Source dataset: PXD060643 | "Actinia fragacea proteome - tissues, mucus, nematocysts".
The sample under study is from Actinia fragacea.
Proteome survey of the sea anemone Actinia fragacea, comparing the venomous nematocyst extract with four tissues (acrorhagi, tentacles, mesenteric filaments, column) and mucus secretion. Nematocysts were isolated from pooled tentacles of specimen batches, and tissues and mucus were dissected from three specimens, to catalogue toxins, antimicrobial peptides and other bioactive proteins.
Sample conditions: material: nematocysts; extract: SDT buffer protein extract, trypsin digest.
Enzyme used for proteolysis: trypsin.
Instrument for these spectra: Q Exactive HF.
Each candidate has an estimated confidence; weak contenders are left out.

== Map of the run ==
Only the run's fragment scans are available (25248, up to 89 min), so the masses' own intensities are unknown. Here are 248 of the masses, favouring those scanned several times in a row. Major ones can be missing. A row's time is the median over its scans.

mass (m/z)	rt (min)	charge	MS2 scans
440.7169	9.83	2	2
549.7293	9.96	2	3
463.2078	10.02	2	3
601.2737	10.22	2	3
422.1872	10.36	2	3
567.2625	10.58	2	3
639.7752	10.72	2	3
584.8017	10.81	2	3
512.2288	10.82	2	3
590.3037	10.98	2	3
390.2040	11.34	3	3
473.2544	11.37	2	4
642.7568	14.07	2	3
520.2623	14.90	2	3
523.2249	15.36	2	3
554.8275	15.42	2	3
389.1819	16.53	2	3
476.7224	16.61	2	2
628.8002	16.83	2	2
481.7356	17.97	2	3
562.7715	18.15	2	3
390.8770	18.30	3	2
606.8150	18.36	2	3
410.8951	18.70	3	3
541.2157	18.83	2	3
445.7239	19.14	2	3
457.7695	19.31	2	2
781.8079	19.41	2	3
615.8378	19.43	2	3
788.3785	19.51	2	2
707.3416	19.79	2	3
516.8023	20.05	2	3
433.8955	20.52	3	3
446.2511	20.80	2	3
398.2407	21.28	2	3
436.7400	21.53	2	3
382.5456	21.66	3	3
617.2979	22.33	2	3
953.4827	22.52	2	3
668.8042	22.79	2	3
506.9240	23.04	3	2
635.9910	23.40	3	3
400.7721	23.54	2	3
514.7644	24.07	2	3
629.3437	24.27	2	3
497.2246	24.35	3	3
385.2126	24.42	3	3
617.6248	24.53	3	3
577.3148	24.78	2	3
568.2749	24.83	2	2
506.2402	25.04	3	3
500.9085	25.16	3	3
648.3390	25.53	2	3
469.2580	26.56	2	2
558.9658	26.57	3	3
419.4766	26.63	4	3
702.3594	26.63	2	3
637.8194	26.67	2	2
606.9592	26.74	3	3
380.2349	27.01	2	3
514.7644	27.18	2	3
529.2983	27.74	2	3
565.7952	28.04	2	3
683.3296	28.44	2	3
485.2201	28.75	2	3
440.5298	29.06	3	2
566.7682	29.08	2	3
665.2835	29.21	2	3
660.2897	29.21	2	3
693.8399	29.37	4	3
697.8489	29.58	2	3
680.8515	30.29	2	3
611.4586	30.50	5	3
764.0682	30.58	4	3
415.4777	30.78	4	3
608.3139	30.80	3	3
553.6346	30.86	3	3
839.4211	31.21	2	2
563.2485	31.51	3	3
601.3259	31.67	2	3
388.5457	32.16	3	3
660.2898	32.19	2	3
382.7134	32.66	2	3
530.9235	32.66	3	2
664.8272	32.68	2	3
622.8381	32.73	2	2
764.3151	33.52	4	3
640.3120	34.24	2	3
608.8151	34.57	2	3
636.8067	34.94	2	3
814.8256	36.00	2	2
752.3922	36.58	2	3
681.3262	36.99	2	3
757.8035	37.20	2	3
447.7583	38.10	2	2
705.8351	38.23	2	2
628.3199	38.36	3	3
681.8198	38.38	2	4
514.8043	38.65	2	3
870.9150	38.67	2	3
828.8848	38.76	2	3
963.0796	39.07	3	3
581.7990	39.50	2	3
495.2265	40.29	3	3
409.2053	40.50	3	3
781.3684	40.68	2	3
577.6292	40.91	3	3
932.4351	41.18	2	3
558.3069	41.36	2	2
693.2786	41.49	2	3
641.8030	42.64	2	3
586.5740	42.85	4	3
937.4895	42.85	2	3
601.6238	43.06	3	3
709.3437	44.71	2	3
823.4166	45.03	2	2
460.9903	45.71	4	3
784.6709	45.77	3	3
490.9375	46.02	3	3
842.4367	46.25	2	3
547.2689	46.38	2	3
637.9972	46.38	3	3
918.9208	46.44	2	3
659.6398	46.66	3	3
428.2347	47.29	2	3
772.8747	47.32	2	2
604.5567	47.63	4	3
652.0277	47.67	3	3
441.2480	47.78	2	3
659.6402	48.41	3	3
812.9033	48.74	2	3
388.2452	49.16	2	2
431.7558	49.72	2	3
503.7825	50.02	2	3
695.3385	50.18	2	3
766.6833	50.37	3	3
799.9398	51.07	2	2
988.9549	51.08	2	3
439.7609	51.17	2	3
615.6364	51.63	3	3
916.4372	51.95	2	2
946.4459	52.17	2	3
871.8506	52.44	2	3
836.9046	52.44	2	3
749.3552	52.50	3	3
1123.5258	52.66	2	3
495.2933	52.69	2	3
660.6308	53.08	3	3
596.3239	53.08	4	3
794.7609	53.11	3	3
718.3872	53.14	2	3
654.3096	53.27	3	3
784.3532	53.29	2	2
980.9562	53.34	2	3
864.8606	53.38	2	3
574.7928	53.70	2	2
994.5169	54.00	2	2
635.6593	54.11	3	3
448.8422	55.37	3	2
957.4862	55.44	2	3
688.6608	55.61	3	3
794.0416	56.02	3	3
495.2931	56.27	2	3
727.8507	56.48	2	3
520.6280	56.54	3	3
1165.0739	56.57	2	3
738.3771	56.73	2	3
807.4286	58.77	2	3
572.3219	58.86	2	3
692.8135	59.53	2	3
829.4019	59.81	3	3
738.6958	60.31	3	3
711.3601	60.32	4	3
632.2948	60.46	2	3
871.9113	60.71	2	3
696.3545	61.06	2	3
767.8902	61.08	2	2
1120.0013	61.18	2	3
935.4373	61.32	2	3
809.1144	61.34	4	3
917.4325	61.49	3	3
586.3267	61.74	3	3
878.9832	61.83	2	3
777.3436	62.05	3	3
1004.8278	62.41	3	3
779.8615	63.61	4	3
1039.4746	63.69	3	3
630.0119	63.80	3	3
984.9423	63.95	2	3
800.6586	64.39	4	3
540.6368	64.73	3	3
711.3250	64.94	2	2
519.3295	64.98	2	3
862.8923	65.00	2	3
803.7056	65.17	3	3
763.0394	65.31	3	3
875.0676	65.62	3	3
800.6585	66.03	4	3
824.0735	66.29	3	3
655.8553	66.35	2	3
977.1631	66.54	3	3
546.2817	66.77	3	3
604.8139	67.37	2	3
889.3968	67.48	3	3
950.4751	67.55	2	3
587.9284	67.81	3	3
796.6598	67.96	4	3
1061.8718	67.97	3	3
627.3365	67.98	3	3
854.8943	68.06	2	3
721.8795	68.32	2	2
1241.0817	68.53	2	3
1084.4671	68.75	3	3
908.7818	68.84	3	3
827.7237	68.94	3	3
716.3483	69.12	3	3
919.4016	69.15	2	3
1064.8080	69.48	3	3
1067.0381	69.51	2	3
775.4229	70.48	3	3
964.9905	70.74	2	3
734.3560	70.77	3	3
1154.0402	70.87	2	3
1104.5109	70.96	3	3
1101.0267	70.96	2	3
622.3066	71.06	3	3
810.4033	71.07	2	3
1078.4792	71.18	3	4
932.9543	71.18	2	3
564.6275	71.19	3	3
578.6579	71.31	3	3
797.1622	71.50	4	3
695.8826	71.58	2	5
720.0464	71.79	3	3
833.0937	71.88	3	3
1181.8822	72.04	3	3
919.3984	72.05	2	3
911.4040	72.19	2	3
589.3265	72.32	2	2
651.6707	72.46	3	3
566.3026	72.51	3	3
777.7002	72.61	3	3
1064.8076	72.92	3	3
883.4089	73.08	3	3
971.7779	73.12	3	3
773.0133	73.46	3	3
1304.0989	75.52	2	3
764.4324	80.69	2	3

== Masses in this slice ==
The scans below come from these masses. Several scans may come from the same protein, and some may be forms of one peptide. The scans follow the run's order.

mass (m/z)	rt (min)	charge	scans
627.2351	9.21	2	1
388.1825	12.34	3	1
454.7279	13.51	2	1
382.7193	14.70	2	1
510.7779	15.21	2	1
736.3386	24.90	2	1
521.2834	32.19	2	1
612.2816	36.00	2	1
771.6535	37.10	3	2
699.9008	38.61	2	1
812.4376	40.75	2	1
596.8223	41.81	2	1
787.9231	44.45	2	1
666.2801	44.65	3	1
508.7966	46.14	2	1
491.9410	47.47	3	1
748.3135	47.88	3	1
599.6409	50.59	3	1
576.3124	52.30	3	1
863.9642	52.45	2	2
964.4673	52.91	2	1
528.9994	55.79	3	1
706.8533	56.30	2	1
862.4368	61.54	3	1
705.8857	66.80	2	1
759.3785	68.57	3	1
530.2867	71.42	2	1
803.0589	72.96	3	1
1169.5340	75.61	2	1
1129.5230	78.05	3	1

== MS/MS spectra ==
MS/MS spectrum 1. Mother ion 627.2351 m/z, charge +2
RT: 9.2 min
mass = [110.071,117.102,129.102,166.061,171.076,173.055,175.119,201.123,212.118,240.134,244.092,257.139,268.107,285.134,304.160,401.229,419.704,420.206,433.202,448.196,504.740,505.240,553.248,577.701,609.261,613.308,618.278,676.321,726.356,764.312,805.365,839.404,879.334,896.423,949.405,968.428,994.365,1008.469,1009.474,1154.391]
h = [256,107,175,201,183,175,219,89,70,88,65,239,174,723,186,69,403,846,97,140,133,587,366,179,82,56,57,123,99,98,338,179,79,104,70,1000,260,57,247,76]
Peak identities: {"y7": 994.365, "imm(H)": 110.071, "y1": 175.119, "y2": 304.160, "y8^2+": 577.701, "y5": 764.312, "y6": 879.334, "y8": 1154.391}
Suggested sequence: VC[Carbamidomethyl]DDC[Carbamidomethyl]YHER (0.99)
Source protein: Four and a half LIM domains protein 2-like (LOC116299766, A0A6P8IAU5, Actinia tenebrosa)

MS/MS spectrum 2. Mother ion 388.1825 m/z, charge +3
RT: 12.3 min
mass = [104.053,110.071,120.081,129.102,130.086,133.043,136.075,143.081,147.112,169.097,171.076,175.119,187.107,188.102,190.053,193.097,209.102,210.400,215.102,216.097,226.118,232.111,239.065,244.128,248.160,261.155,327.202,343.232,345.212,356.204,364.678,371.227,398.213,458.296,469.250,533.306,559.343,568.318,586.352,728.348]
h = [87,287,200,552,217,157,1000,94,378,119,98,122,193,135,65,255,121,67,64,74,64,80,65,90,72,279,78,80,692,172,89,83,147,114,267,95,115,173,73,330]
Peak identities: {"imm(Y)": 136.075, "y1-H2O": 129.102, "y1": 147.112, "y6": 728.348, "imm(H)": 110.071, "y2": 261.155, "y4": 469.250, "y1-NH3": 130.086, "a2": 187.107, "y5": 568.318, "imm(C(cam))": 133.043, "y3": 398.213, "internal-AH": 209.102, "a3": 244.128, "y6^2+": 364.678, "b2": 215.102}
Suggested sequence: VDGYC[Carbamidomethyl]VAHNK (0.99)
Source protein: Uncharacterized protein LOC116296511 (LOC116296511, A0A6P8HYL2, Actinia tenebrosa)

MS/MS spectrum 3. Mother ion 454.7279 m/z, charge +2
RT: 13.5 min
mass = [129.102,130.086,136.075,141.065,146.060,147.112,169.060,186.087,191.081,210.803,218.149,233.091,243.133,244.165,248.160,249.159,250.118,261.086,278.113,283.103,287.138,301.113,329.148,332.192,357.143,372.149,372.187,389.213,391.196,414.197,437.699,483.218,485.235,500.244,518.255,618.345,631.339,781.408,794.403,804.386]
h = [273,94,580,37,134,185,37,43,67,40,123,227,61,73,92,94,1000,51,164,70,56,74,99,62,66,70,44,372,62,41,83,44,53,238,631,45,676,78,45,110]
Peak identities: {"a2": 250.118, "y6": 631.339, "y5": 518.255, "imm(Y)": 136.075, "y4": 389.213, "y1-H2O": 129.102, "y5-H2O": 500.244, "y1": 147.112, "b2": 278.113, "y2": 218.149, "y1-NH3": 130.086, "internal-EGN": 301.113, "internal-EGN-H2O": 283.103, "internal-EGNA": 372.149, "y3": 332.192, "b3": 391.196, "internal-IE": 243.133, "b2-NH3": 261.086, "y7": 794.403, "y4-NH3": 372.187, "internal-NA": 186.087, "internal-IEGN": 414.197}
Suggested sequence: NYIEGNAK (0.99)
Source protein: Four and a half LIM domains protein 2-like (LOC116299766, A0A6P8IAU5, Actinia tenebrosa)

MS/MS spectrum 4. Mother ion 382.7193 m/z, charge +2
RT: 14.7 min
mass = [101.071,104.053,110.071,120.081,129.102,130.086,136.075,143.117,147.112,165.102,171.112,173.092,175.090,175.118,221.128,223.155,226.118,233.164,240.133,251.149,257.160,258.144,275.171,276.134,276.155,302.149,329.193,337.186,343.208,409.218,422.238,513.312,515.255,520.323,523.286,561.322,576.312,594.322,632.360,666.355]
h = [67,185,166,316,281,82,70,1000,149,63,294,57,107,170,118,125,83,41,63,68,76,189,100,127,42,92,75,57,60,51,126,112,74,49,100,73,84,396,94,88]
Peak identities: {"a2": 143.117, "y5": 594.322, "imm(F)": 120.081, "b2": 171.112, "y1-H2O": 129.102, "y2-NH3": 258.144, "y1": 147.112, "internal-FQ": 276.134, "y3": 422.238, "y4": 523.286, "y2": 275.171, "y5-H2O": 576.312, "y1-NH3": 130.086, "y2-H2O": 257.160, "imm(Q)": 101.071, "internal-AT": 173.092}
Suggested sequence: AVATFQK (0.99)
Source protein: Integrin alpha-9-like isoform X1 (LOC116307695, A0A6P8J1S0, Actinia tenebrosa)

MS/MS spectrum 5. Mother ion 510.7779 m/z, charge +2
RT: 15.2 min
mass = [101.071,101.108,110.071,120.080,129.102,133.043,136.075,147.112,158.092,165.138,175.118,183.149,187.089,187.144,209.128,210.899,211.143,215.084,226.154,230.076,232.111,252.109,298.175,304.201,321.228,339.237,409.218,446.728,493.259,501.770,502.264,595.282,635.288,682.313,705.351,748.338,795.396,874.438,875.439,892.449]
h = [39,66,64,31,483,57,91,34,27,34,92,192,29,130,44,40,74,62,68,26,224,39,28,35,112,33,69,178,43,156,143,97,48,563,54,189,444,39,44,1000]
Peak identities: {"y8": 892.449, "y6": 682.313, "y7": 795.396, "internal-PL-CO": 183.149, "y8^2+": 446.728, "parent-H2O^2+": 501.770, "parent-NH3^2+": 502.264, "b3-H2O": 321.228, "y5": 595.282, "y1": 175.118, "internal-PL": 211.143, "y3": 409.218, "b2": 226.154, "a1": 101.108, "b2-NH3": 209.128, "y8-H2O": 874.438, "b3": 339.237, "imm(F)": 120.080, "internal-PLS": 298.175, "y1-NH3": 158.092}
Suggested sequence: KPLSGESFR (0.99)
Source protein: Four and a half LIM domains protein 2-like (LOC116299766, A0A6P8IAU5, Actinia tenebrosa)

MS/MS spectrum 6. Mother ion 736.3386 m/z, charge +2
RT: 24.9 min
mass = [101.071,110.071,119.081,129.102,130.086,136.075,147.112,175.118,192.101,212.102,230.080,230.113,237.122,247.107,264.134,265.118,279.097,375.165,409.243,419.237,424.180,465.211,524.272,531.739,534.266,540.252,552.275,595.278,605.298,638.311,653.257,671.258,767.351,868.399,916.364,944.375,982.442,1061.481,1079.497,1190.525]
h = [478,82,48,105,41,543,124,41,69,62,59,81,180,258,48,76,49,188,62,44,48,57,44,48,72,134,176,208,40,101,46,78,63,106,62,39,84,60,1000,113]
Peak identities: {"y9": 1079.497, "imm(Y)": 136.075, "imm(Q)": 101.071, "b2-H2O": 247.107, "y10-H2O^2+": 595.278, "b3-H2O": 375.165, "a2": 237.122, "y9^2+": 540.252, "y1": 147.112, "y10-NH3": 1190.525, "y7": 868.399, "y1-H2O": 129.102, "y5": 638.311, "y8": 982.442, "internal-TQ": 230.113, "internal-PNTEND": 671.258, "b2": 265.118, "y6": 767.351, "y3": 409.243, "internal-PN": 212.102, "y9-H2O": 1061.481, "internal-DY": 279.097, "y9-NH3^2+": 531.739, "y4": 524.272, "y1-NH3": 130.086}
Suggested sequence: YTQPNTENDYVK (0.99)
Source protein: Integrin alpha-9-like isoform X1 (LOC116307695, A0A6P8J1S0, Actinia tenebrosa)

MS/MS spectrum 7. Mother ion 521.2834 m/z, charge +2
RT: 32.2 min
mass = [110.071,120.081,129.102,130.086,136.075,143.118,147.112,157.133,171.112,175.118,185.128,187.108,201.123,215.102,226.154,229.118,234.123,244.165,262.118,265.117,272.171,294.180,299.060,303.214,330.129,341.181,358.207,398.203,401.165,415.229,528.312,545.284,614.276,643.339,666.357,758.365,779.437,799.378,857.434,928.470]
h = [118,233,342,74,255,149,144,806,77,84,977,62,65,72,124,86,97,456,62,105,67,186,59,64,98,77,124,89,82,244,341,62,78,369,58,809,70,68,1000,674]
Peak identities: {"y8": 857.434, "b2": 185.128, "y7": 758.365, "a2": 157.133, "y9": 928.470, "y2": 244.165, "y6": 643.339, "y1-H2O": 129.102, "y5": 528.312, "y4": 415.229, "internal-AV-CO": 143.118, "y1": 147.112, "y2-H2O": 226.154, "y3": 358.207, "internal-VDD": 330.129, "y4-NH3": 398.203, "internal-DL": 229.118, "internal-AVDD": 401.165, "internal-AV": 171.112, "y3-NH3": 341.181, "y1-NH3": 130.086, "internal-VD": 215.102, "internal-DL-CO": 201.123, "internal-VD-CO": 187.108}
Suggested sequence: IAVDDLGNPK (0.99)
Source protein: Polyadenylate-binding protein (LOC116287372, A0A6P8H2S9, Actinia tenebrosa)

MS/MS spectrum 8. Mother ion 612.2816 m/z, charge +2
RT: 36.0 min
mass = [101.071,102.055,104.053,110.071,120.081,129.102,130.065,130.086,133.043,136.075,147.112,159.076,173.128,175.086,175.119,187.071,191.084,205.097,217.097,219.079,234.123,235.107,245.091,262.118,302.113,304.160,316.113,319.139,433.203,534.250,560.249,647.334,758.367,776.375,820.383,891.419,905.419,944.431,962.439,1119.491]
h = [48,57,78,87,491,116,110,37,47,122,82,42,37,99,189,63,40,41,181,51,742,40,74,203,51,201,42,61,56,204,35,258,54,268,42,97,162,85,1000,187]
Peak identities: {"y8": 962.439, "a2": 234.123, "imm(F)": 120.081, "y6": 776.375, "y5": 647.334, "y4": 534.250, "b2": 262.118, "y2": 304.160, "y1": 175.119, "y7": 905.419, "y8-H2O": 944.431, "b2-NH3": 245.091, "internal-GE": 187.071, "b3": 319.139, "imm(E)": 102.055, "y3": 433.203, "y6-H2O": 758.367, "b3-NH3": 302.113, "internal-GE-CO": 159.076, "internal-GEE": 316.113, "internal-FG": 205.097}
Suggested sequence: NFGEELTEER (0.99)
Source protein: Polyadenylate-binding protein (LOC116287372, A0A6P8H2S9, Actinia tenebrosa)

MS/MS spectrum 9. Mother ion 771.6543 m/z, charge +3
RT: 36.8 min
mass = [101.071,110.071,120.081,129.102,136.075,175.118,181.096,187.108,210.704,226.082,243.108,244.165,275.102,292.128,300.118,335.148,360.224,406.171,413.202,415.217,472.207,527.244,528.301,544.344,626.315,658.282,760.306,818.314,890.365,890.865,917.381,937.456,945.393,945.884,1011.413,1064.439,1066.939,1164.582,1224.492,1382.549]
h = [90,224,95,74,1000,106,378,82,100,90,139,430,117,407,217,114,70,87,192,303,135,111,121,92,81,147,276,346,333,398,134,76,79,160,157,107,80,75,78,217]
Peak identities: {"imm(Y)": 136.075, "b2": 292.128, "y13^2+ isotope": 890.865, "y5": 818.314, "y13^2+": 890.365, "y11^2+": 760.306, "imm(H)": 110.071, "y10": 1382.549, "y14-NH3^2+": 945.884, "y15^2+": 1011.413, "y4": 658.282, "internal-QN": 243.108, "y3": 472.207, "y6": 917.381, "b2-NH3": 275.102, "y2": 335.148, "y1": 175.118, "imm(F)": 120.081, "imm(Q)": 101.071, "b3": 406.171, "y16-NH3^2+": 1066.939, "y14-H2O^2+": 945.393}
Suggested sequence: YQNQPYHGTC[Carbamidomethyl]FVC[Carbamidomethyl]WHC[Carbamidomethyl]R (0.99)
Source protein: Four and a half LIM domains protein 2-like (LOC116299766, A0A6P8IAU5, Actinia tenebrosa)

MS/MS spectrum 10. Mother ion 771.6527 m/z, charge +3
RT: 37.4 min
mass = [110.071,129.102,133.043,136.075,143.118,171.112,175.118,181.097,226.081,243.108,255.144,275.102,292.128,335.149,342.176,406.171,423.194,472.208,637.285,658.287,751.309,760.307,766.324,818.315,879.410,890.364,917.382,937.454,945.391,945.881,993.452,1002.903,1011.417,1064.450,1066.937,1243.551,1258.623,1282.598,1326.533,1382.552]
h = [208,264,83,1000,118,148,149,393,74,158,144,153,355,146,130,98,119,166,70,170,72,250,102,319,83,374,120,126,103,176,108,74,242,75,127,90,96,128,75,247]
Same precursor as scan 9. Shared peaks include scan 9's y3, y4, y5, y6, y10, y11^2+, y13^2+ and y15^2+.
Peak identities: {"imm(Y)": 136.075, "y13^2+": 890.364, "b2": 292.128, "y5": 818.315, "y11^2+": 760.307, "y10": 1382.552, "y15^2+": 1011.417, "imm(H)": 110.071, "y14-NH3^2+": 945.881, "y4": 658.287, "y3": 472.208, "internal-QN": 243.108, "b2-NH3": 275.102, "y1": 175.118, "y2": 335.149, "y16-NH3^2+": 1066.937, "y6": 917.382, "y14-H2O^2+": 945.391, "b3": 406.171, "imm(C(cam))": 133.043, "y7": 1064.450, "y15-NH3^2+": 1002.903, "y11-H2O^2+": 751.309}
Suggested sequence: YQNQPYHGTC[Carbamidomethyl]FVC[Carbamidomethyl]WHC[Carbamidomethyl]R (0.99)
Source protein: Four and a half LIM domains protein 2-like (LOC116299766, A0A6P8IAU5, Actinia tenebrosa)

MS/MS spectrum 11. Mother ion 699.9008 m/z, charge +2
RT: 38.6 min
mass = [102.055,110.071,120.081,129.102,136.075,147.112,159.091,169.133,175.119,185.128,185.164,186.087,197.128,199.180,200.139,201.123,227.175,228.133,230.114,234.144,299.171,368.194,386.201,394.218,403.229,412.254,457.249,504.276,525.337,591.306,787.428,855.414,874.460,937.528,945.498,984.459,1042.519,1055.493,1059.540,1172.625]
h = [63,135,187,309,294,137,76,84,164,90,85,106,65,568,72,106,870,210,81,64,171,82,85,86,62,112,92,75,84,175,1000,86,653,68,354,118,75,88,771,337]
Peak identities: {"y8": 787.428, "b2": 227.175, "y11": 1059.540, "y9": 874.460, "a2": 199.180, "y10": 945.498, "y12": 1172.625, "y1-H2O": 129.102, "internal-IN": 228.133, "y6": 591.306, "internal-INA": 299.171, "y1": 147.112, "internal-IINA": 412.254, "internal-NA": 186.087, "y2-NH3": 201.123, "y8^2+": 394.218, "y4-NH3": 386.201, "internal-PV-CO": 169.133, "b5": 525.337, "y5": 504.276, "y11-NH3": 1042.519, "y2-H2O": 200.139, "internal-PV": 197.128, "y4": 403.229}
Suggested sequence: IIINASPVSTGQAK (0.99)
Source protein: Integrin alpha-9-like isoform X1 (LOC116307695, A0A6P8J1S0, Actinia tenebrosa)

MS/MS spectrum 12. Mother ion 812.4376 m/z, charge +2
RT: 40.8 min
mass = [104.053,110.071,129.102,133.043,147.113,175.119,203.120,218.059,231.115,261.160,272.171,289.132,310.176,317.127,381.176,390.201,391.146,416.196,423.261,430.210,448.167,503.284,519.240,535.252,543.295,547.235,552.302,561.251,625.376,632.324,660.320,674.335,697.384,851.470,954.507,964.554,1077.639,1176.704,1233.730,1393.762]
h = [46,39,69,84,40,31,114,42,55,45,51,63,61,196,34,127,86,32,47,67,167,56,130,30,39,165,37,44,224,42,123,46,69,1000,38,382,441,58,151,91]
Peak identities: {"y7": 851.470, "y9": 1077.639, "y8": 964.554, "y5": 625.376, "internal-VC[Carbamidomethyl]G": 317.127, "b4": 448.167, "b5": 547.235, "y11": 1233.730, "a5": 519.240, "b6": 660.320, "a2": 203.120, "y12": 1393.762, "b3": 391.146, "imm(C(cam))": 133.043, "y12^2+": 697.384, "internal-C[Carbamidomethyl]GVI": 430.210, "y10": 1176.704, "b2": 231.115, "y2": 272.171, "imm(M)": 104.053, "a6": 632.324, "internal-C[Carbamidomethyl]G": 218.059, "internal-VC[Carbamidomethyl]GV": 416.196, "y1": 175.119}
Suggested sequence: MVC[Carbamidomethyl]GVILPEPQKPR (0.99)
Source protein: Uncharacterized protein LOC116292101 (LOC116292101, A0A6P8HFM3, Actinia tenebrosa)

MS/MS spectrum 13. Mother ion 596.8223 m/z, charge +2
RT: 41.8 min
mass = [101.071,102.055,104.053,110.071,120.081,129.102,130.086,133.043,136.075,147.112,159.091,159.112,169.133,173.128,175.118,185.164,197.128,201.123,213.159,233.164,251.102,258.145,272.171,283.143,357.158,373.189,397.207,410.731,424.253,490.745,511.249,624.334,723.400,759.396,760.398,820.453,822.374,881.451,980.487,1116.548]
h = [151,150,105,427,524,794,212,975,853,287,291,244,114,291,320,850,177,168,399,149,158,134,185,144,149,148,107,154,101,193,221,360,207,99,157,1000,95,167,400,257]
Peak identities: {"y7": 820.453, "imm(C(cam))": 133.043, "imm(Y)": 136.075, "a2": 185.164, "y1-H2O": 129.102, "y8": 980.487, "b2": 213.159, "y5": 624.334, "y1": 147.112, "y4": 511.249, "y1-NH3": 130.086, "y6": 723.400, "y8^2+": 490.745, "internal-PV": 197.128, "internal-SY": 251.102, "y7^2+": 410.731, "internal-C[Carbamidomethyl]PV": 357.158, "b3": 373.189, "internal-PV-CO": 169.133, "y3": 397.207, "internal-PVLN": 424.253}
Suggested sequence: VLC[Carbamidomethyl]PVLNSYK (0.99)
Source protein: Integrin alpha-9-like isoform X1 (LOC116307695, A0A6P8J1S0, Actinia tenebrosa)

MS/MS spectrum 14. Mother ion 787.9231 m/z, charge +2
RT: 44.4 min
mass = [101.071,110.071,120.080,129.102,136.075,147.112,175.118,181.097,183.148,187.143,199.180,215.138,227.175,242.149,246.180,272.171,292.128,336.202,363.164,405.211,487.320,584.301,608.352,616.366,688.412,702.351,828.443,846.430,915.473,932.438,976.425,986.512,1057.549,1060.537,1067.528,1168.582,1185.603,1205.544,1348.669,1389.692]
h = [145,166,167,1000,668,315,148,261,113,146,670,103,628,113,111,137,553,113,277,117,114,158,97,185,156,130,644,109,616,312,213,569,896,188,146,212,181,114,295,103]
Peak identities: {"y1-H2O": 129.102, "y11": 1057.549, "a2": 199.180, "imm(Y)": 136.075, "y8": 828.443, "b2": 227.175, "y9": 915.473, "y10": 986.512, "internal-YQ": 292.128, "y1": 147.112, "y13": 1348.669, "internal-YQA": 363.164, "y12-NH3": 1168.582, "y6": 616.366, "y12": 1185.603, "y12-H2O^2+": 584.301, "imm(Q)": 101.071, "internal-IYQ": 405.211, "y5": 487.320, "internal-GAL": 242.149, "y2": 246.180}
Suggested sequence: IIYQAASPDEGALVK (0.99)
Source protein: Phospholipid-transporting ATPase (LOC116304311, A0A6P8ISL2, Actinia tenebrosa)

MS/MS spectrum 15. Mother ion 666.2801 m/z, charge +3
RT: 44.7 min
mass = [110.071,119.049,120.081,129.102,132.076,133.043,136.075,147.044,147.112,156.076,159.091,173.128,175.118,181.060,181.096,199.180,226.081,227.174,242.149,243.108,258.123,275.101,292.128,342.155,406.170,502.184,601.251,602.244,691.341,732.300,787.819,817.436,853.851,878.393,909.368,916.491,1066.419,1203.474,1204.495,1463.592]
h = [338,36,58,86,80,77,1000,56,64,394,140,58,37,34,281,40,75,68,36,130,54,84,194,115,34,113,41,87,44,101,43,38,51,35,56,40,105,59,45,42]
Compared with scan 10, this peptide measures about 316.12 Da lighter. The peaks in common include scan 10's b2 and b3. Shifted by that mass, divided by the ion's charge: scan 10's y6 to 601.251 (y4 here), y10 to 1066.419 (y8 here), y11^2+ to 602.244 (y9^2+ here), y13^2+ to 732.300 (y11^2+ here).
Peak identities: {"imm(Y)": 136.075, "y1": 156.076, "imm(H)": 110.071, "b2": 292.128, "imm(W)": 159.091, "internal-QN": 243.108, "y2": 342.155, "y3": 502.184, "y8": 1066.419, "y11^2+": 732.300, "y9^2+": 602.244, "b2-NH3": 275.101, "imm(C(cam))": 133.043, "y9": 1203.474, "imm(F)": 120.081, "y12-NH3^2+": 787.819, "y11": 1463.592, "y4": 601.251, "b3": 406.170}
Suggested sequence: YQNQPYHGTC[Carbamidomethyl]FVC[Carbamidomethyl]WH (0.99)
Source protein: Four and a half LIM domains protein 2-like (LOC116299766, A0A6P8IAU5, Actinia tenebrosa)

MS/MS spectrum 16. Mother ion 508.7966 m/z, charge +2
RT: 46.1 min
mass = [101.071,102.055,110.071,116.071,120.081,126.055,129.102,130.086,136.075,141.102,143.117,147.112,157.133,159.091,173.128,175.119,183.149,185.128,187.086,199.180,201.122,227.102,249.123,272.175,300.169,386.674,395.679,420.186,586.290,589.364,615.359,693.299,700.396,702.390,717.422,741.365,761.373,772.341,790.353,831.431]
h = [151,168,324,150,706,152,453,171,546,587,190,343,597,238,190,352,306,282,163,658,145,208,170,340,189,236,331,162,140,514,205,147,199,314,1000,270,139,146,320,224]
Peak identities: {"y6": 717.422, "y5": 589.364, "y1": 175.119, "a2": 272.175, "imm(W)": 159.091, "y6-NH3": 700.396, "b2": 300.169, "imm(Q)": 101.071}
Suggested sequence: LWQSTLIR (0.90)
Source protein: Integrin alpha-9-like isoform X1 (LOC116307695, A0A6P8J1S0, Actinia tenebrosa)

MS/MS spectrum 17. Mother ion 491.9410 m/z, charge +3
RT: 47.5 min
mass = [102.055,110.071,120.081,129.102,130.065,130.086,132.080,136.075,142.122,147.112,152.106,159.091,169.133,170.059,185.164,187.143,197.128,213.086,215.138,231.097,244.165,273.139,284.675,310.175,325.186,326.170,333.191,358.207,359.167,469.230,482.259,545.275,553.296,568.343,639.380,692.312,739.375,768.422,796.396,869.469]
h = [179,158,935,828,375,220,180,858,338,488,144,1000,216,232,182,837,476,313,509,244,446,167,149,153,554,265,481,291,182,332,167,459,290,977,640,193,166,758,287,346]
Peak identities: {"imm(W)": 159.091, "imm(F)": 120.081, "y1-H2O": 129.102, "y1": 147.112, "y2": 333.191, "y4": 545.275, "internal-PDL": 326.170, "y1-NH3": 130.086, "y4^2+": 273.139}
Suggested sequence: FKKPDLSLPDWK (0.90)
Source protein: Neuroblast differentiation-associated protein AHNAK-like (LOC116303794, A0A6P8IQS2, Actinia tenebrosa)

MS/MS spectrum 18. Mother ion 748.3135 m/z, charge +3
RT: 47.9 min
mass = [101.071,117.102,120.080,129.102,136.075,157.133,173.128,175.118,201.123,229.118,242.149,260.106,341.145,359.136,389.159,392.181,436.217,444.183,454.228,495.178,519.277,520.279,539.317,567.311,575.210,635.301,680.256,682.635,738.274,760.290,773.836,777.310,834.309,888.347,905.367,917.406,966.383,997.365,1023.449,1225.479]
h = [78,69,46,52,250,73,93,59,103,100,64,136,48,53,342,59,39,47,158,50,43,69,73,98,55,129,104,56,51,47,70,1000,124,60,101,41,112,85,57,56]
Peak identities: {"y6": 777.310, "y6^2+": 389.159, "imm(Y)": 136.075, "internal-DLQP": 454.228, "b2": 260.106, "b7": 834.309, "y5": 680.256, "internal-LD-CO": 201.123, "y7": 905.367, "internal-LD": 229.118, "b8": 997.365, "imm(Q)": 101.071, "internal-LQ": 242.149, "y7-NH3": 888.347, "y1": 175.118, "internal-YLD": 392.181, "b10": 1225.479, "internal-PTC[Carbamidomethyl]SE": 575.210, "internal-C[Carbamidomethyl]PT": 359.136, "internal-PTC[Carbamidomethyl]SEY": 738.274, "y3": 495.178, "y6-NH3": 760.290}
Suggested sequence: VC[Carbamidomethyl]PTC[Carbamidomethyl]SEYLDLQPGQC[Carbamidomethyl]C[Carbamidomethyl]R (0.99)
Source protein: Uncharacterized protein LOC116296511 (LOC116296511, A0A6P8HYL2, Actinia tenebrosa)

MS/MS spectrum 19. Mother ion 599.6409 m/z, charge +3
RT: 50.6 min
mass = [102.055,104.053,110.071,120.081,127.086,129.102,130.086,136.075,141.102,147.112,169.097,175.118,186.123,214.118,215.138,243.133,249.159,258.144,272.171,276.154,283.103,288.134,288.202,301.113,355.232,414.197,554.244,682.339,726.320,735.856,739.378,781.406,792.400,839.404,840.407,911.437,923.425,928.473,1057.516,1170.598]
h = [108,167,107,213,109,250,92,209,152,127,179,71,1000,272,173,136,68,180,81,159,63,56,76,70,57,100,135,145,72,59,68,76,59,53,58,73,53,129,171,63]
Peak identities: {"a2": 186.123, "b2": 214.118, "y1-H2O": 129.102, "imm(F)": 120.081, "imm(Y)": 136.075, "y2-H2O": 258.144, "internal-LE-CO": 215.138, "y8": 1057.516, "y2": 276.154, "y5": 682.339, "internal-LE": 243.133, "y4": 554.244, "y7": 928.473, "y1": 147.112, "imm(E)": 102.055, "internal-LEGN": 414.197, "y1-NH3": 130.086, "y6": 781.406, "internal-EGN": 301.113, "internal-EGN-H2O": 283.103, "y9": 1170.598, "y12^2+": 735.856, "y13^2+": 792.400}
Suggested sequence: NVLEGNIEFVKYDEK (0.99)
Source protein: Four and a half LIM domains protein 2-like (LOC116299766, A0A6P8IAU5, Actinia tenebrosa)

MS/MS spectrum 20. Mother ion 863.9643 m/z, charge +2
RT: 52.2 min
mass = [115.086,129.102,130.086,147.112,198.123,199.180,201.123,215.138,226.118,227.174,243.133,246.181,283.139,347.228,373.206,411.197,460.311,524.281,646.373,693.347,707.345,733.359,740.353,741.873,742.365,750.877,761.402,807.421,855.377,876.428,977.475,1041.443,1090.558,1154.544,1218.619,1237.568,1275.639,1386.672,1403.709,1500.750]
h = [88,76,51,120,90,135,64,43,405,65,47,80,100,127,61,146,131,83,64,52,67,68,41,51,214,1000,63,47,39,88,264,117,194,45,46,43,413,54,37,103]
Peak identities: {"y14^2+": 750.877, "y12": 1275.639, "internal-PQ": 226.118, "y9": 977.475, "y14-NH3^2+": 742.365, "y10": 1090.558, "internal-PQGQ": 411.197, "a2": 199.180, "y4": 460.311, "y3": 347.228, "y1": 147.112, "y14": 1500.750, "internal-PQG": 283.139, "internal-PQ-CO": 198.123, "y8": 876.428, "internal-PQGQL": 524.281, "y2": 246.181, "y1-H2O": 129.102, "b2": 227.174, "internal-TV": 201.123, "y6": 646.373, "y7": 761.402, "y13-NH3": 1386.672, "y13-H2O^2+": 693.347, "y14-H2O^2+": 741.873, "y1-NH3": 130.086, "y15^2+": 807.421, "y11": 1218.619, "internal-LT": 215.138, "y13": 1403.709}
Suggested sequence: LLPQGQLTDDADITVK (0.99)
Source protein: Uncharacterized protein LOC116292101 (LOC116292101, A0A6P8HFM3, Actinia tenebrosa)

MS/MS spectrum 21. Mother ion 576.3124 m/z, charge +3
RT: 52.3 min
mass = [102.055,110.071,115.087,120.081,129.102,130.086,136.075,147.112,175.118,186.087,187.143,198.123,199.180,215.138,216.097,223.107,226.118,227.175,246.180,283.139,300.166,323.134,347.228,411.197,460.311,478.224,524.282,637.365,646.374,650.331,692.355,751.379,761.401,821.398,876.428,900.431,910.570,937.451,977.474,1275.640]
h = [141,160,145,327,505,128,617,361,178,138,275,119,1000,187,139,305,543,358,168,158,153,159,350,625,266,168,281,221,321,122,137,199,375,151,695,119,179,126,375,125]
The same neutral mass as scan 20, in a different charge state and at about the same time. The peaks in common include that scan's y2, y3, y4, y6, y7, y8, y9 and y12.
Peak identities: {"a2": 199.180, "y8": 876.428, "internal-PQGQ": 411.197, "internal-PQ": 226.118, "y1-H2O": 129.102, "y7": 761.401, "y9": 977.474, "y1": 147.112, "b2": 227.175, "y3": 347.228, "y6": 646.374, "internal-PQGQL": 524.282, "internal-LT-CO": 187.143, "y4": 460.311, "b6": 637.365, "internal-LT": 215.138, "y2": 246.180, "internal-PQG": 283.139, "internal-QG": 186.087, "y1-NH3": 130.086, "y12": 1275.640, "internal-PQ-CO": 198.123}
Suggested sequence: LLPQGQLTDDADITVK (0.99)
Source protein: Uncharacterized protein LOC116292101 (LOC116292101, A0A6P8HFM3, Actinia tenebrosa)

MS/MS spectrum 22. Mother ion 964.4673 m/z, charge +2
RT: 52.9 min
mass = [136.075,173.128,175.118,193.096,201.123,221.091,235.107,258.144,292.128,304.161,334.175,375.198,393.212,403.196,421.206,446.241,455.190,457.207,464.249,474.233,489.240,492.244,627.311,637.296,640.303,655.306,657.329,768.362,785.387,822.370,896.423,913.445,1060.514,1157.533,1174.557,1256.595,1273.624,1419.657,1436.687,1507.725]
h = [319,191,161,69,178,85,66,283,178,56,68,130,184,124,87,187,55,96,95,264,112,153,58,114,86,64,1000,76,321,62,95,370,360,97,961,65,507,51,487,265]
Peak identities: {"y6": 657.329, "y10": 1174.557, "y11": 1273.624, "y12": 1436.687, "y8": 913.445, "y9": 1060.514, "y7": 785.387, "imm(Y)": 136.075, "b3": 258.144, "y13": 1507.725, "b5-H2O": 474.233, "a2": 173.128, "a4": 393.212, "b2": 201.123, "internal-GYA": 292.128, "y1": 175.118, "b5": 492.244, "y3": 375.198, "b4-H2O": 403.196, "b6-H2O": 637.296, "y4": 489.240, "y10-NH3": 1157.533, "a5": 464.249, "y8-NH3": 896.423, "b4": 421.206, "y6-NH3": 640.303, "internal-GY": 221.091, "y7-NH3": 768.362, "internal-GY-CO": 193.096, "internal-LGY": 334.175, "internal-YA": 235.107, "y11-NH3": 1256.595, "b6": 655.306, "a6": 627.311, "y2": 304.161, "internal-GYAY": 455.190, "y12-NH3": 1419.657}
Suggested sequence: SLGYAYVNFQQPANAER (0.99)
Source protein: Polyadenylate-binding protein (LOC116287372, A0A6P8H2S9, Actinia tenebrosa)

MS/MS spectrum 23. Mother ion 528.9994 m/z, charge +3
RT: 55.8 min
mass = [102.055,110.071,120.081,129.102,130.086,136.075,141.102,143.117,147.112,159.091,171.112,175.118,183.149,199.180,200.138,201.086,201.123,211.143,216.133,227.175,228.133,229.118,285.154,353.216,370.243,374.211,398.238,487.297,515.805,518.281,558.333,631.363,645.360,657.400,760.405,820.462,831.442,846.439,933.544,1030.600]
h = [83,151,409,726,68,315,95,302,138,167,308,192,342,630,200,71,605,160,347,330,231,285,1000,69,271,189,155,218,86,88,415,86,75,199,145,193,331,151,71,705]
Peak identities: {"y9": 1030.600, "a2": 199.180, "y5": 558.333, "b2": 227.175, "imm(Y)": 136.075, "y4": 487.297, "y6": 657.400, "y7": 820.462, "y1": 175.118, "y3": 374.211, "y9^2+": 515.805, "y8": 933.544}
Suggested sequence: ILISKPLYVALAQR (0.99)
Source protein: Polyadenylate-binding protein (LOC116287372, A0A6P8H2S9, Actinia tenebrosa)

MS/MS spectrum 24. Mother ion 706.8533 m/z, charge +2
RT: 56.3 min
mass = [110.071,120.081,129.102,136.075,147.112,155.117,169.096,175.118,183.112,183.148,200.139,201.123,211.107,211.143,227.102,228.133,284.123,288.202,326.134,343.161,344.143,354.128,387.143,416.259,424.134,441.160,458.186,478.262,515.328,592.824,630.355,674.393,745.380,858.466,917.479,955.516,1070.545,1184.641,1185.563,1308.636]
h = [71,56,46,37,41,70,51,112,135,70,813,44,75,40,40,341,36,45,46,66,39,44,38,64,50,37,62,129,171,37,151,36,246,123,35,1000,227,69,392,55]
Peak identities: {"y8": 955.516, "a2": 200.139, "y10": 1185.563, "b2": 228.133, "y6": 745.380, "y9": 1070.545, "y4": 515.328, "y5": 630.355, "y8^2+": 478.262, "y7": 858.466, "y1": 175.118, "b2-NH3": 211.107, "internal-PI-CO": 183.148, "b3": 343.161, "y3": 416.259, "b4": 458.186, "b3-NH3": 326.134, "y2": 288.202, "internal-PI": 211.143, "internal-LDD": 344.143, "b4-NH3": 441.160}
Suggested sequence: NLDDPIDDVQLR (0.99)
Source protein: Polyadenylate-binding protein (LOC116287372, A0A6P8H2S9, Actinia tenebrosa)

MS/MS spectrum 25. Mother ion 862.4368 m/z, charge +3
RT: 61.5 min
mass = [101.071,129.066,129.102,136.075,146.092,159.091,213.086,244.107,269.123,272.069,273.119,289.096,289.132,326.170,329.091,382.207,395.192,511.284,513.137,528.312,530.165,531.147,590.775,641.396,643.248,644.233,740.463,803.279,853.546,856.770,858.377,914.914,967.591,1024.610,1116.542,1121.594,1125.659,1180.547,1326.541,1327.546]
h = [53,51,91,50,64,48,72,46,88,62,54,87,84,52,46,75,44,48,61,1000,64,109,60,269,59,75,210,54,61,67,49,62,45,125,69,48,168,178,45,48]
Peak identities: {"y5": 528.312, "y6": 641.396, "y7": 740.463, "y11": 1125.659, "y10": 1024.610, "b5-NH3": 531.147, "y1-H2O": 129.102, "internal-PGN": 269.123, "b2": 289.096, "internal-C[Carbamidomethyl]K": 289.132, "internal-IPGN": 382.207, "b6-NH3": 644.233, "internal-PD": 213.086, "parent-NH3^3+": 856.770, "b5-H2O": 530.165, "b17-NH3^2+": 914.914, "b2-NH3": 272.069, "y8": 853.546, "b6-H2O": 643.248, "b7-H2O": 803.279, "internal-TGN": 273.119, "a1": 101.071, "internal-PDL": 326.170, "b16-NH3^2+": 858.377, "y5-NH3": 511.284, "b3-NH3": 329.091, "y9": 967.591}
Suggested sequence: QC[Carbamidomethyl]GSDIC[Carbamidomethyl]KPDLSVTGNLVIPGNLK (0.90)
Source protein: Integrin alpha-9-like isoform X1 (LOC116307695, A0A6P8J1S0, Actinia tenebrosa)

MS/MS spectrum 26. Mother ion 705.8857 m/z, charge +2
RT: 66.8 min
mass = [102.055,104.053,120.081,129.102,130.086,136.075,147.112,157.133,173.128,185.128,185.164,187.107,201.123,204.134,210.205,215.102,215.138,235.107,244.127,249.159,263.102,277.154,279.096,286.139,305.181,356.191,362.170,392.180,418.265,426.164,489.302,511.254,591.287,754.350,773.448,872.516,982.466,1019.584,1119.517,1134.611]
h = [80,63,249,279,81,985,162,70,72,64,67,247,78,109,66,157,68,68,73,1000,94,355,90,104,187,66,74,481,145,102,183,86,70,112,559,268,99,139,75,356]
Peak identities: {"a2": 249.159, "imm(Y)": 136.075, "y8": 773.448, "b3": 392.180, "y11": 1134.611, "b2": 277.154, "y1-H2O": 129.102, "y9": 872.516, "imm(F)": 120.081, "y2-NH3": 187.107, "y3": 305.181, "y5": 489.302, "y1": 147.112, "y4": 418.265, "y10": 1019.584, "y2": 204.134, "internal-YDF": 426.164, "internal-DF": 263.102, "internal-YD": 279.096, "y1-NH3": 130.086, "internal-DFV": 362.170, "internal-IA-CO": 157.133, "internal-DF-CO": 235.107, "internal-LT": 215.138, "internal-GNIA": 356.191, "internal-IA": 185.128}
Suggested sequence: LYDFVGNIALTGK (0.99)
Source protein: Phospholipid-transporting ATPase (LOC116304311, A0A6P8ISL2, Actinia tenebrosa)

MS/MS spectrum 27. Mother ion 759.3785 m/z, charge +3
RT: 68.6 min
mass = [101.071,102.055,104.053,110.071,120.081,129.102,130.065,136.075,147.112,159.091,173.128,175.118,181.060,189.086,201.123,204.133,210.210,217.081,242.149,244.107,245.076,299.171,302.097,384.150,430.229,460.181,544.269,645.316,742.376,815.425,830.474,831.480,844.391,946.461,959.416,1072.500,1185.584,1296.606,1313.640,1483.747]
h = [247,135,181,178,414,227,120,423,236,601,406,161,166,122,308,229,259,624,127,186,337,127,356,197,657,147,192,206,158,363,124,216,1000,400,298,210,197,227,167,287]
Peak identities: {"y7": 844.391, "imm(Y)": 136.075, "imm(F)": 120.081, "a2": 173.128, "b2": 201.123, "y8": 959.416, "y13": 1483.747, "imm(Q)": 101.071, "y1": 147.112, "y11-NH3": 1296.606, "y1-H2O": 129.102, "y9": 1072.500, "y10": 1185.584, "imm(H)": 110.071, "y11": 1313.640, "y13^2+": 742.376, "internal-GIQ": 299.171, "internal-IQ": 242.149}
Suggested sequence: ISDGSFSVGIQLLDPNHDYAK (0.90)
Source protein: Uncharacterized protein LOC116292101 (LOC116292101, A0A6P8HFM3, Actinia tenebrosa)

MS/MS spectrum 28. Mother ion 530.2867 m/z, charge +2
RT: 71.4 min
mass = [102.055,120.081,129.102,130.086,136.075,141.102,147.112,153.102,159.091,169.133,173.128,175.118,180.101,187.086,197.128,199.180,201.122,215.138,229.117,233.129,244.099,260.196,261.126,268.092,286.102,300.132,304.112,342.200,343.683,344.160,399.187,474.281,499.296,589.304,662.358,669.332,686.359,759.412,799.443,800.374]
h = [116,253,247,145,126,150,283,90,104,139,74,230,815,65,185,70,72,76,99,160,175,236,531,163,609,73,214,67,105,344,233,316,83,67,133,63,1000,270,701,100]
Peak identities: {"y5": 686.359, "y6": 799.443, "b2": 261.126, "y3": 474.281, "y1": 175.118, "b2-CH4SO": 197.128, "a2": 233.129, "y5^2+": 343.683, "imm(W)": 159.091, "y4": 589.304, "y5-NH3": 669.332}
Suggested sequence: LM[Oxidation]LPDWLR (0.99)
Source protein: Uncharacterized protein LOC116292101 (LOC116292101, A0A6P8HFM3, Actinia tenebrosa)

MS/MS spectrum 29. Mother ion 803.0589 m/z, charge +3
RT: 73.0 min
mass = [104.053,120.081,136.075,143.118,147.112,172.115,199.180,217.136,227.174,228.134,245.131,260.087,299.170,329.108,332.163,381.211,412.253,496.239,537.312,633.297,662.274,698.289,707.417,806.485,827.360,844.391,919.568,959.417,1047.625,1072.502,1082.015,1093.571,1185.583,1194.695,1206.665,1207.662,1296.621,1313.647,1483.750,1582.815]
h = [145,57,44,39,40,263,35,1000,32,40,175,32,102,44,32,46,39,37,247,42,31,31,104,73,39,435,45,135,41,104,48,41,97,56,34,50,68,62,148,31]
Against scan 27, this peptide measures about 131.04 Da heavier. Recurring here: scan 27's y1, y7, y8, y9, y10, y11 and y13. Moved by the same mass: that scan's b2 to 332.163 (b3 here).
Peak identities: {"a2": 217.136, "y7": 844.391, "b2": 245.131, "y13": 1483.750, "imm(M)": 104.053, "y8": 959.417, "y9": 1072.502, "internal-GIQ": 299.170, "y10": 1185.583, "y11-NH3": 1296.621, "y11": 1313.647, "imm(F)": 120.081, "y20^2+": 1082.015, "y3": 381.211, "imm(Y)": 136.075, "y5": 633.297, "y1": 147.112, "internal-GIQL": 412.253, "y7-NH3": 827.360, "y4": 496.239, "internal-LL-CO": 199.180, "internal-LL": 227.174, "b3": 332.163, "internal-SDG": 260.087, "internal-PNHDYA": 698.289, "y14": 1582.815}
Suggested sequence: MISDGSFSVGIQLLDPNHDYAK (0.99)
Source protein: Uncharacterized protein LOC116292101 (LOC116292101, A0A6P8HFM3, Actinia tenebrosa)

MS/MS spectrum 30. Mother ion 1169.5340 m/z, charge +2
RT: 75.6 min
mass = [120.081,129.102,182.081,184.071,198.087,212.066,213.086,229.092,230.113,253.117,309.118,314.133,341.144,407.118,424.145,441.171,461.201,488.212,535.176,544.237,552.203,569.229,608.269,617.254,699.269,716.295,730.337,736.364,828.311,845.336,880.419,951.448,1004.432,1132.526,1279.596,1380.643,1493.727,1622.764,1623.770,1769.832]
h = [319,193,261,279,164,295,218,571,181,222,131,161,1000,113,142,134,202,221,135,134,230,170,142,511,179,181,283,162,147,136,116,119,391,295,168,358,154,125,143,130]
Peak identities: {"internal-PDQ": 341.144, "b2": 229.092, "internal-PDQFE": 617.254, "y9": 1004.432, "y12": 1380.643, "imm(F)": 120.081, "b2-NH3": 212.066, "y10": 1132.526, "internal-PDQFEI": 730.337, "y1": 182.081, "b5-NH3": 552.203, "y2": 253.117, "internal-PDQF": 488.212, "internal-PD": 213.086, "internal-PSEF": 461.201, "b6": 716.295, "b6-NH3": 699.269, "b5": 569.229, "y11": 1279.596, "internal-PSE": 314.133, "y13": 1493.727, "b7-NH3": 828.311, "y14 isotope": 1623.770, "b4-NH3": 424.145, "internal-PSEFF": 608.269, "b7": 845.336, "y5": 544.237, "b4": 441.171, "b3-NH3": 309.118, "y15": 1769.832, "y14": 1622.764}
Suggested sequence: NNPDQFEITFKPSEFFGSAY (0.99)
Source protein: Uncharacterized protein LOC116292101 (LOC116292101, A0A6P8HFM3, Actinia tenebrosa)

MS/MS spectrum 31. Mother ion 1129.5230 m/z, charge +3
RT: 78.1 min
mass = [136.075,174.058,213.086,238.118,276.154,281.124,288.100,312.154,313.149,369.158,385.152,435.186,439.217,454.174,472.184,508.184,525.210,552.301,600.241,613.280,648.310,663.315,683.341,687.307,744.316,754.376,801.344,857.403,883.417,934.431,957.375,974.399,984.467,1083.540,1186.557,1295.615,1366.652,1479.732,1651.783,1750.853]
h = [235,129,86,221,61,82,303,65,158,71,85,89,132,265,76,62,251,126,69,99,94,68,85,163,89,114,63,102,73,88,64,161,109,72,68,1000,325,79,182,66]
Peak identities: {"y11": 1295.615, "y12": 1366.652, "b2": 288.100, "b4-H2O": 454.174, "b5-H2O": 525.210, "imm(Y)": 136.075, "y15": 1651.783, "b9": 974.399, "internal-PSAG": 313.149, "y3": 439.217, "b1": 174.058, "y4": 552.301, "y6": 754.376, "y8": 984.467, "internal-PDVTEA": 613.280, "y11^2+": 648.310, "internal-YVGD": 435.186, "internal-PD": 213.086, "b3": 385.152, "y5": 683.341, "y13": 1479.732, "b4": 472.184, "y7": 883.417, "y9": 1083.540, "b6": 600.241, "internal-PMASLY": 663.315, "y16": 1750.853, "internal-PDV": 312.154, "b9-NH3": 957.375, "y2": 276.154}
Suggested sequence: [Acetyl]-MNPSAGPNYPMASLYVGDLAPDVTEAMLYEK (0.99)
Source protein: Polyadenylate-binding protein (LOC116287372, A0A6P8H2S9, Actinia tenebrosa)

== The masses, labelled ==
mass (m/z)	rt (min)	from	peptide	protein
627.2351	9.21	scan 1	VC[Carbamidomethyl]DDC[Carbamidomethyl]YHER	Four and a half LIM domains protein 2-like (A0A6P8IAU5)
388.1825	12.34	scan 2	VDGYC[Carbamidomethyl]VAHNK	Uncharacterized protein LOC116296511 (A0A6P8HYL2)
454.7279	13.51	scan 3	NYIEGNAK	Four and a half LIM domains protein 2-like (A0A6P8IAU5)
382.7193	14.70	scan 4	AVATFQK	Integrin alpha-9-like isoform X1 (A0A6P8J1S0)
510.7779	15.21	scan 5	KPLSGESFR	Four and a half LIM domains protein 2-like (A0A6P8IAU5)
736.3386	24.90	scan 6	YTQPNTENDYVK	Integrin alpha-9-like isoform X1 (A0A6P8J1S0)
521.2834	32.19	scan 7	IAVDDLGNPK	Polyadenylate-binding protein (A0A6P8H2S9)
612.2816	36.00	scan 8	NFGEELTEER	Polyadenylate-binding protein (A0A6P8H2S9)
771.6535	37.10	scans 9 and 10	YQNQPYHGTC[Carbamidomethyl]FVC[Carbamidomethyl]WHC[Carbamidomethyl]R	Four and a half LIM domains protein 2-like (A0A6P8IAU5)
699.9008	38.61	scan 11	IIINASPVSTGQAK	Integrin alpha-9-like isoform X1 (A0A6P8J1S0)
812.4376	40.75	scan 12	MVC[Carbamidomethyl]GVILPEPQKPR	Uncharacterized protein LOC116292101 (A0A6P8HFM3)
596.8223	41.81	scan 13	VLC[Carbamidomethyl]PVLNSYK	Integrin alpha-9-like isoform X1 (A0A6P8J1S0)
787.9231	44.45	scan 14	IIYQAASPDEGALVK	Phospholipid-transporting ATPase (A0A6P8ISL2)
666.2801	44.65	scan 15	YQNQPYHGTC[Carbamidomethyl]FVC[Carbamidomethyl]WH	Four and a half LIM domains protein 2-like (A0A6P8IAU5)
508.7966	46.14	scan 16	LWQSTLIR	Integrin alpha-9-like isoform X1 (A0A6P8J1S0)
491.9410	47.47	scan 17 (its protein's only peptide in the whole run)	FKKPDLSLPDWK	Neuroblast differentiation-associated protein AHNAK-like (A0A6P8IQS2) (rests on one peptide)
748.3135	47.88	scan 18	VC[Carbamidomethyl]PTC[Carbamidomethyl]SEYLDLQPGQC[Carbamidomethyl]C[Carbamidomethyl]R	Uncharacterized protein LOC116296511 (A0A6P8HYL2)
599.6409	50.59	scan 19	NVLEGNIEFVKYDEK	Four and a half LIM domains protein 2-like (A0A6P8IAU5)
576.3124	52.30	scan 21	LLPQGQLTDDADITVK	Uncharacterized protein LOC116292101 (A0A6P8HFM3)
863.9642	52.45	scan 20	LLPQGQLTDDADITVK	Uncharacterized protein LOC116292101 (A0A6P8HFM3)
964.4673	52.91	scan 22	SLGYAYVNFQQPANAER	Polyadenylate-binding protein (A0A6P8H2S9)
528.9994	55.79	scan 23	ILISKPLYVALAQR	Polyadenylate-binding protein (A0A6P8H2S9)
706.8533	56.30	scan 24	NLDDPIDDVQLR	Polyadenylate-binding protein (A0A6P8H2S9)
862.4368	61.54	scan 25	QC[Carbamidomethyl]GSDIC[Carbamidomethyl]KPDLSVTGNLVIPGNLK	Integrin alpha-9-like isoform X1 (A0A6P8J1S0)
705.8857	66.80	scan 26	LYDFVGNIALTGK	Phospholipid-transporting ATPase (A0A6P8ISL2)
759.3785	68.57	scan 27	ISDGSFSVGIQLLDPNHDYAK	Uncharacterized protein LOC116292101 (A0A6P8HFM3)
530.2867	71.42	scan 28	LM[Oxidation]LPDWLR	Uncharacterized protein LOC116292101 (A0A6P8HFM3)
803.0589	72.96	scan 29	MISDGSFSVGIQLLDPNHDYAK	Uncharacterized protein LOC116292101 (A0A6P8HFM3)
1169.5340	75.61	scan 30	NNPDQFEITFKPSEFFGSAY	Uncharacterized protein LOC116292101 (A0A6P8HFM3)
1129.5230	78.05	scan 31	[Acetyl]-MNPSAGPNYPMASLYVGDLAPDVTEAMLYEK	Polyadenylate-binding protein (A0A6P8H2S9)

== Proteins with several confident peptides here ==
- Scans 1, 3, 5, 9, 10, 15 and 19: 6 peptides of Four and a half LIM domains protein 2-like (LOC116299766, A0A6P8IAU5, Actinia tenebrosa). These scans cover residues 19-35, 69-76, 112-120, 130-144 and 158-166 of its 180 residues.
- Scans 2 and 18: 2 peptides of Uncharacterized protein LOC116296511 (LOC116296511, A0A6P8HYL2, Actinia tenebrosa). These scans cover residues 136-145 and 238-255 of its 284 residues.
- Scans 4, 6, 11, 13, 16 and 25: 6 peptides of Integrin alpha-9-like isoform X1 (LOC116307695, A0A6P8J1S0, Actinia tenebrosa). These scans cover residues 607-616, 622-652, 922-929 and 950-975 of its 1033 residues.
- Scans 7, 8, 22, 23, 24 and 31: 6 peptides of Polyadenylate-binding protein (LOC116287372, A0A6P8H2S9, Actinia tenebrosa). These scans cover residues 1-31, 52-68, 131-140, 199-208, 302-313 and 360-373 of its 622 residues.
- Scans 12, 20, 21, 27, 28, 29 and 30: 6 peptides of Uncharacterized protein LOC116292101 (LOC116292101, A0A6P8HFM3, Actinia tenebrosa). These scans cover residues 16-23, 56-85, 91-112 and 148-167 of its 220 residues.
- Scans 14 and 26: 2 peptides of Phospholipid-transporting ATPase (LOC116304311, A0A6P8ISL2, Actinia tenebrosa). These scans cover residues 246-258 and 495-509 of its 1160 residues.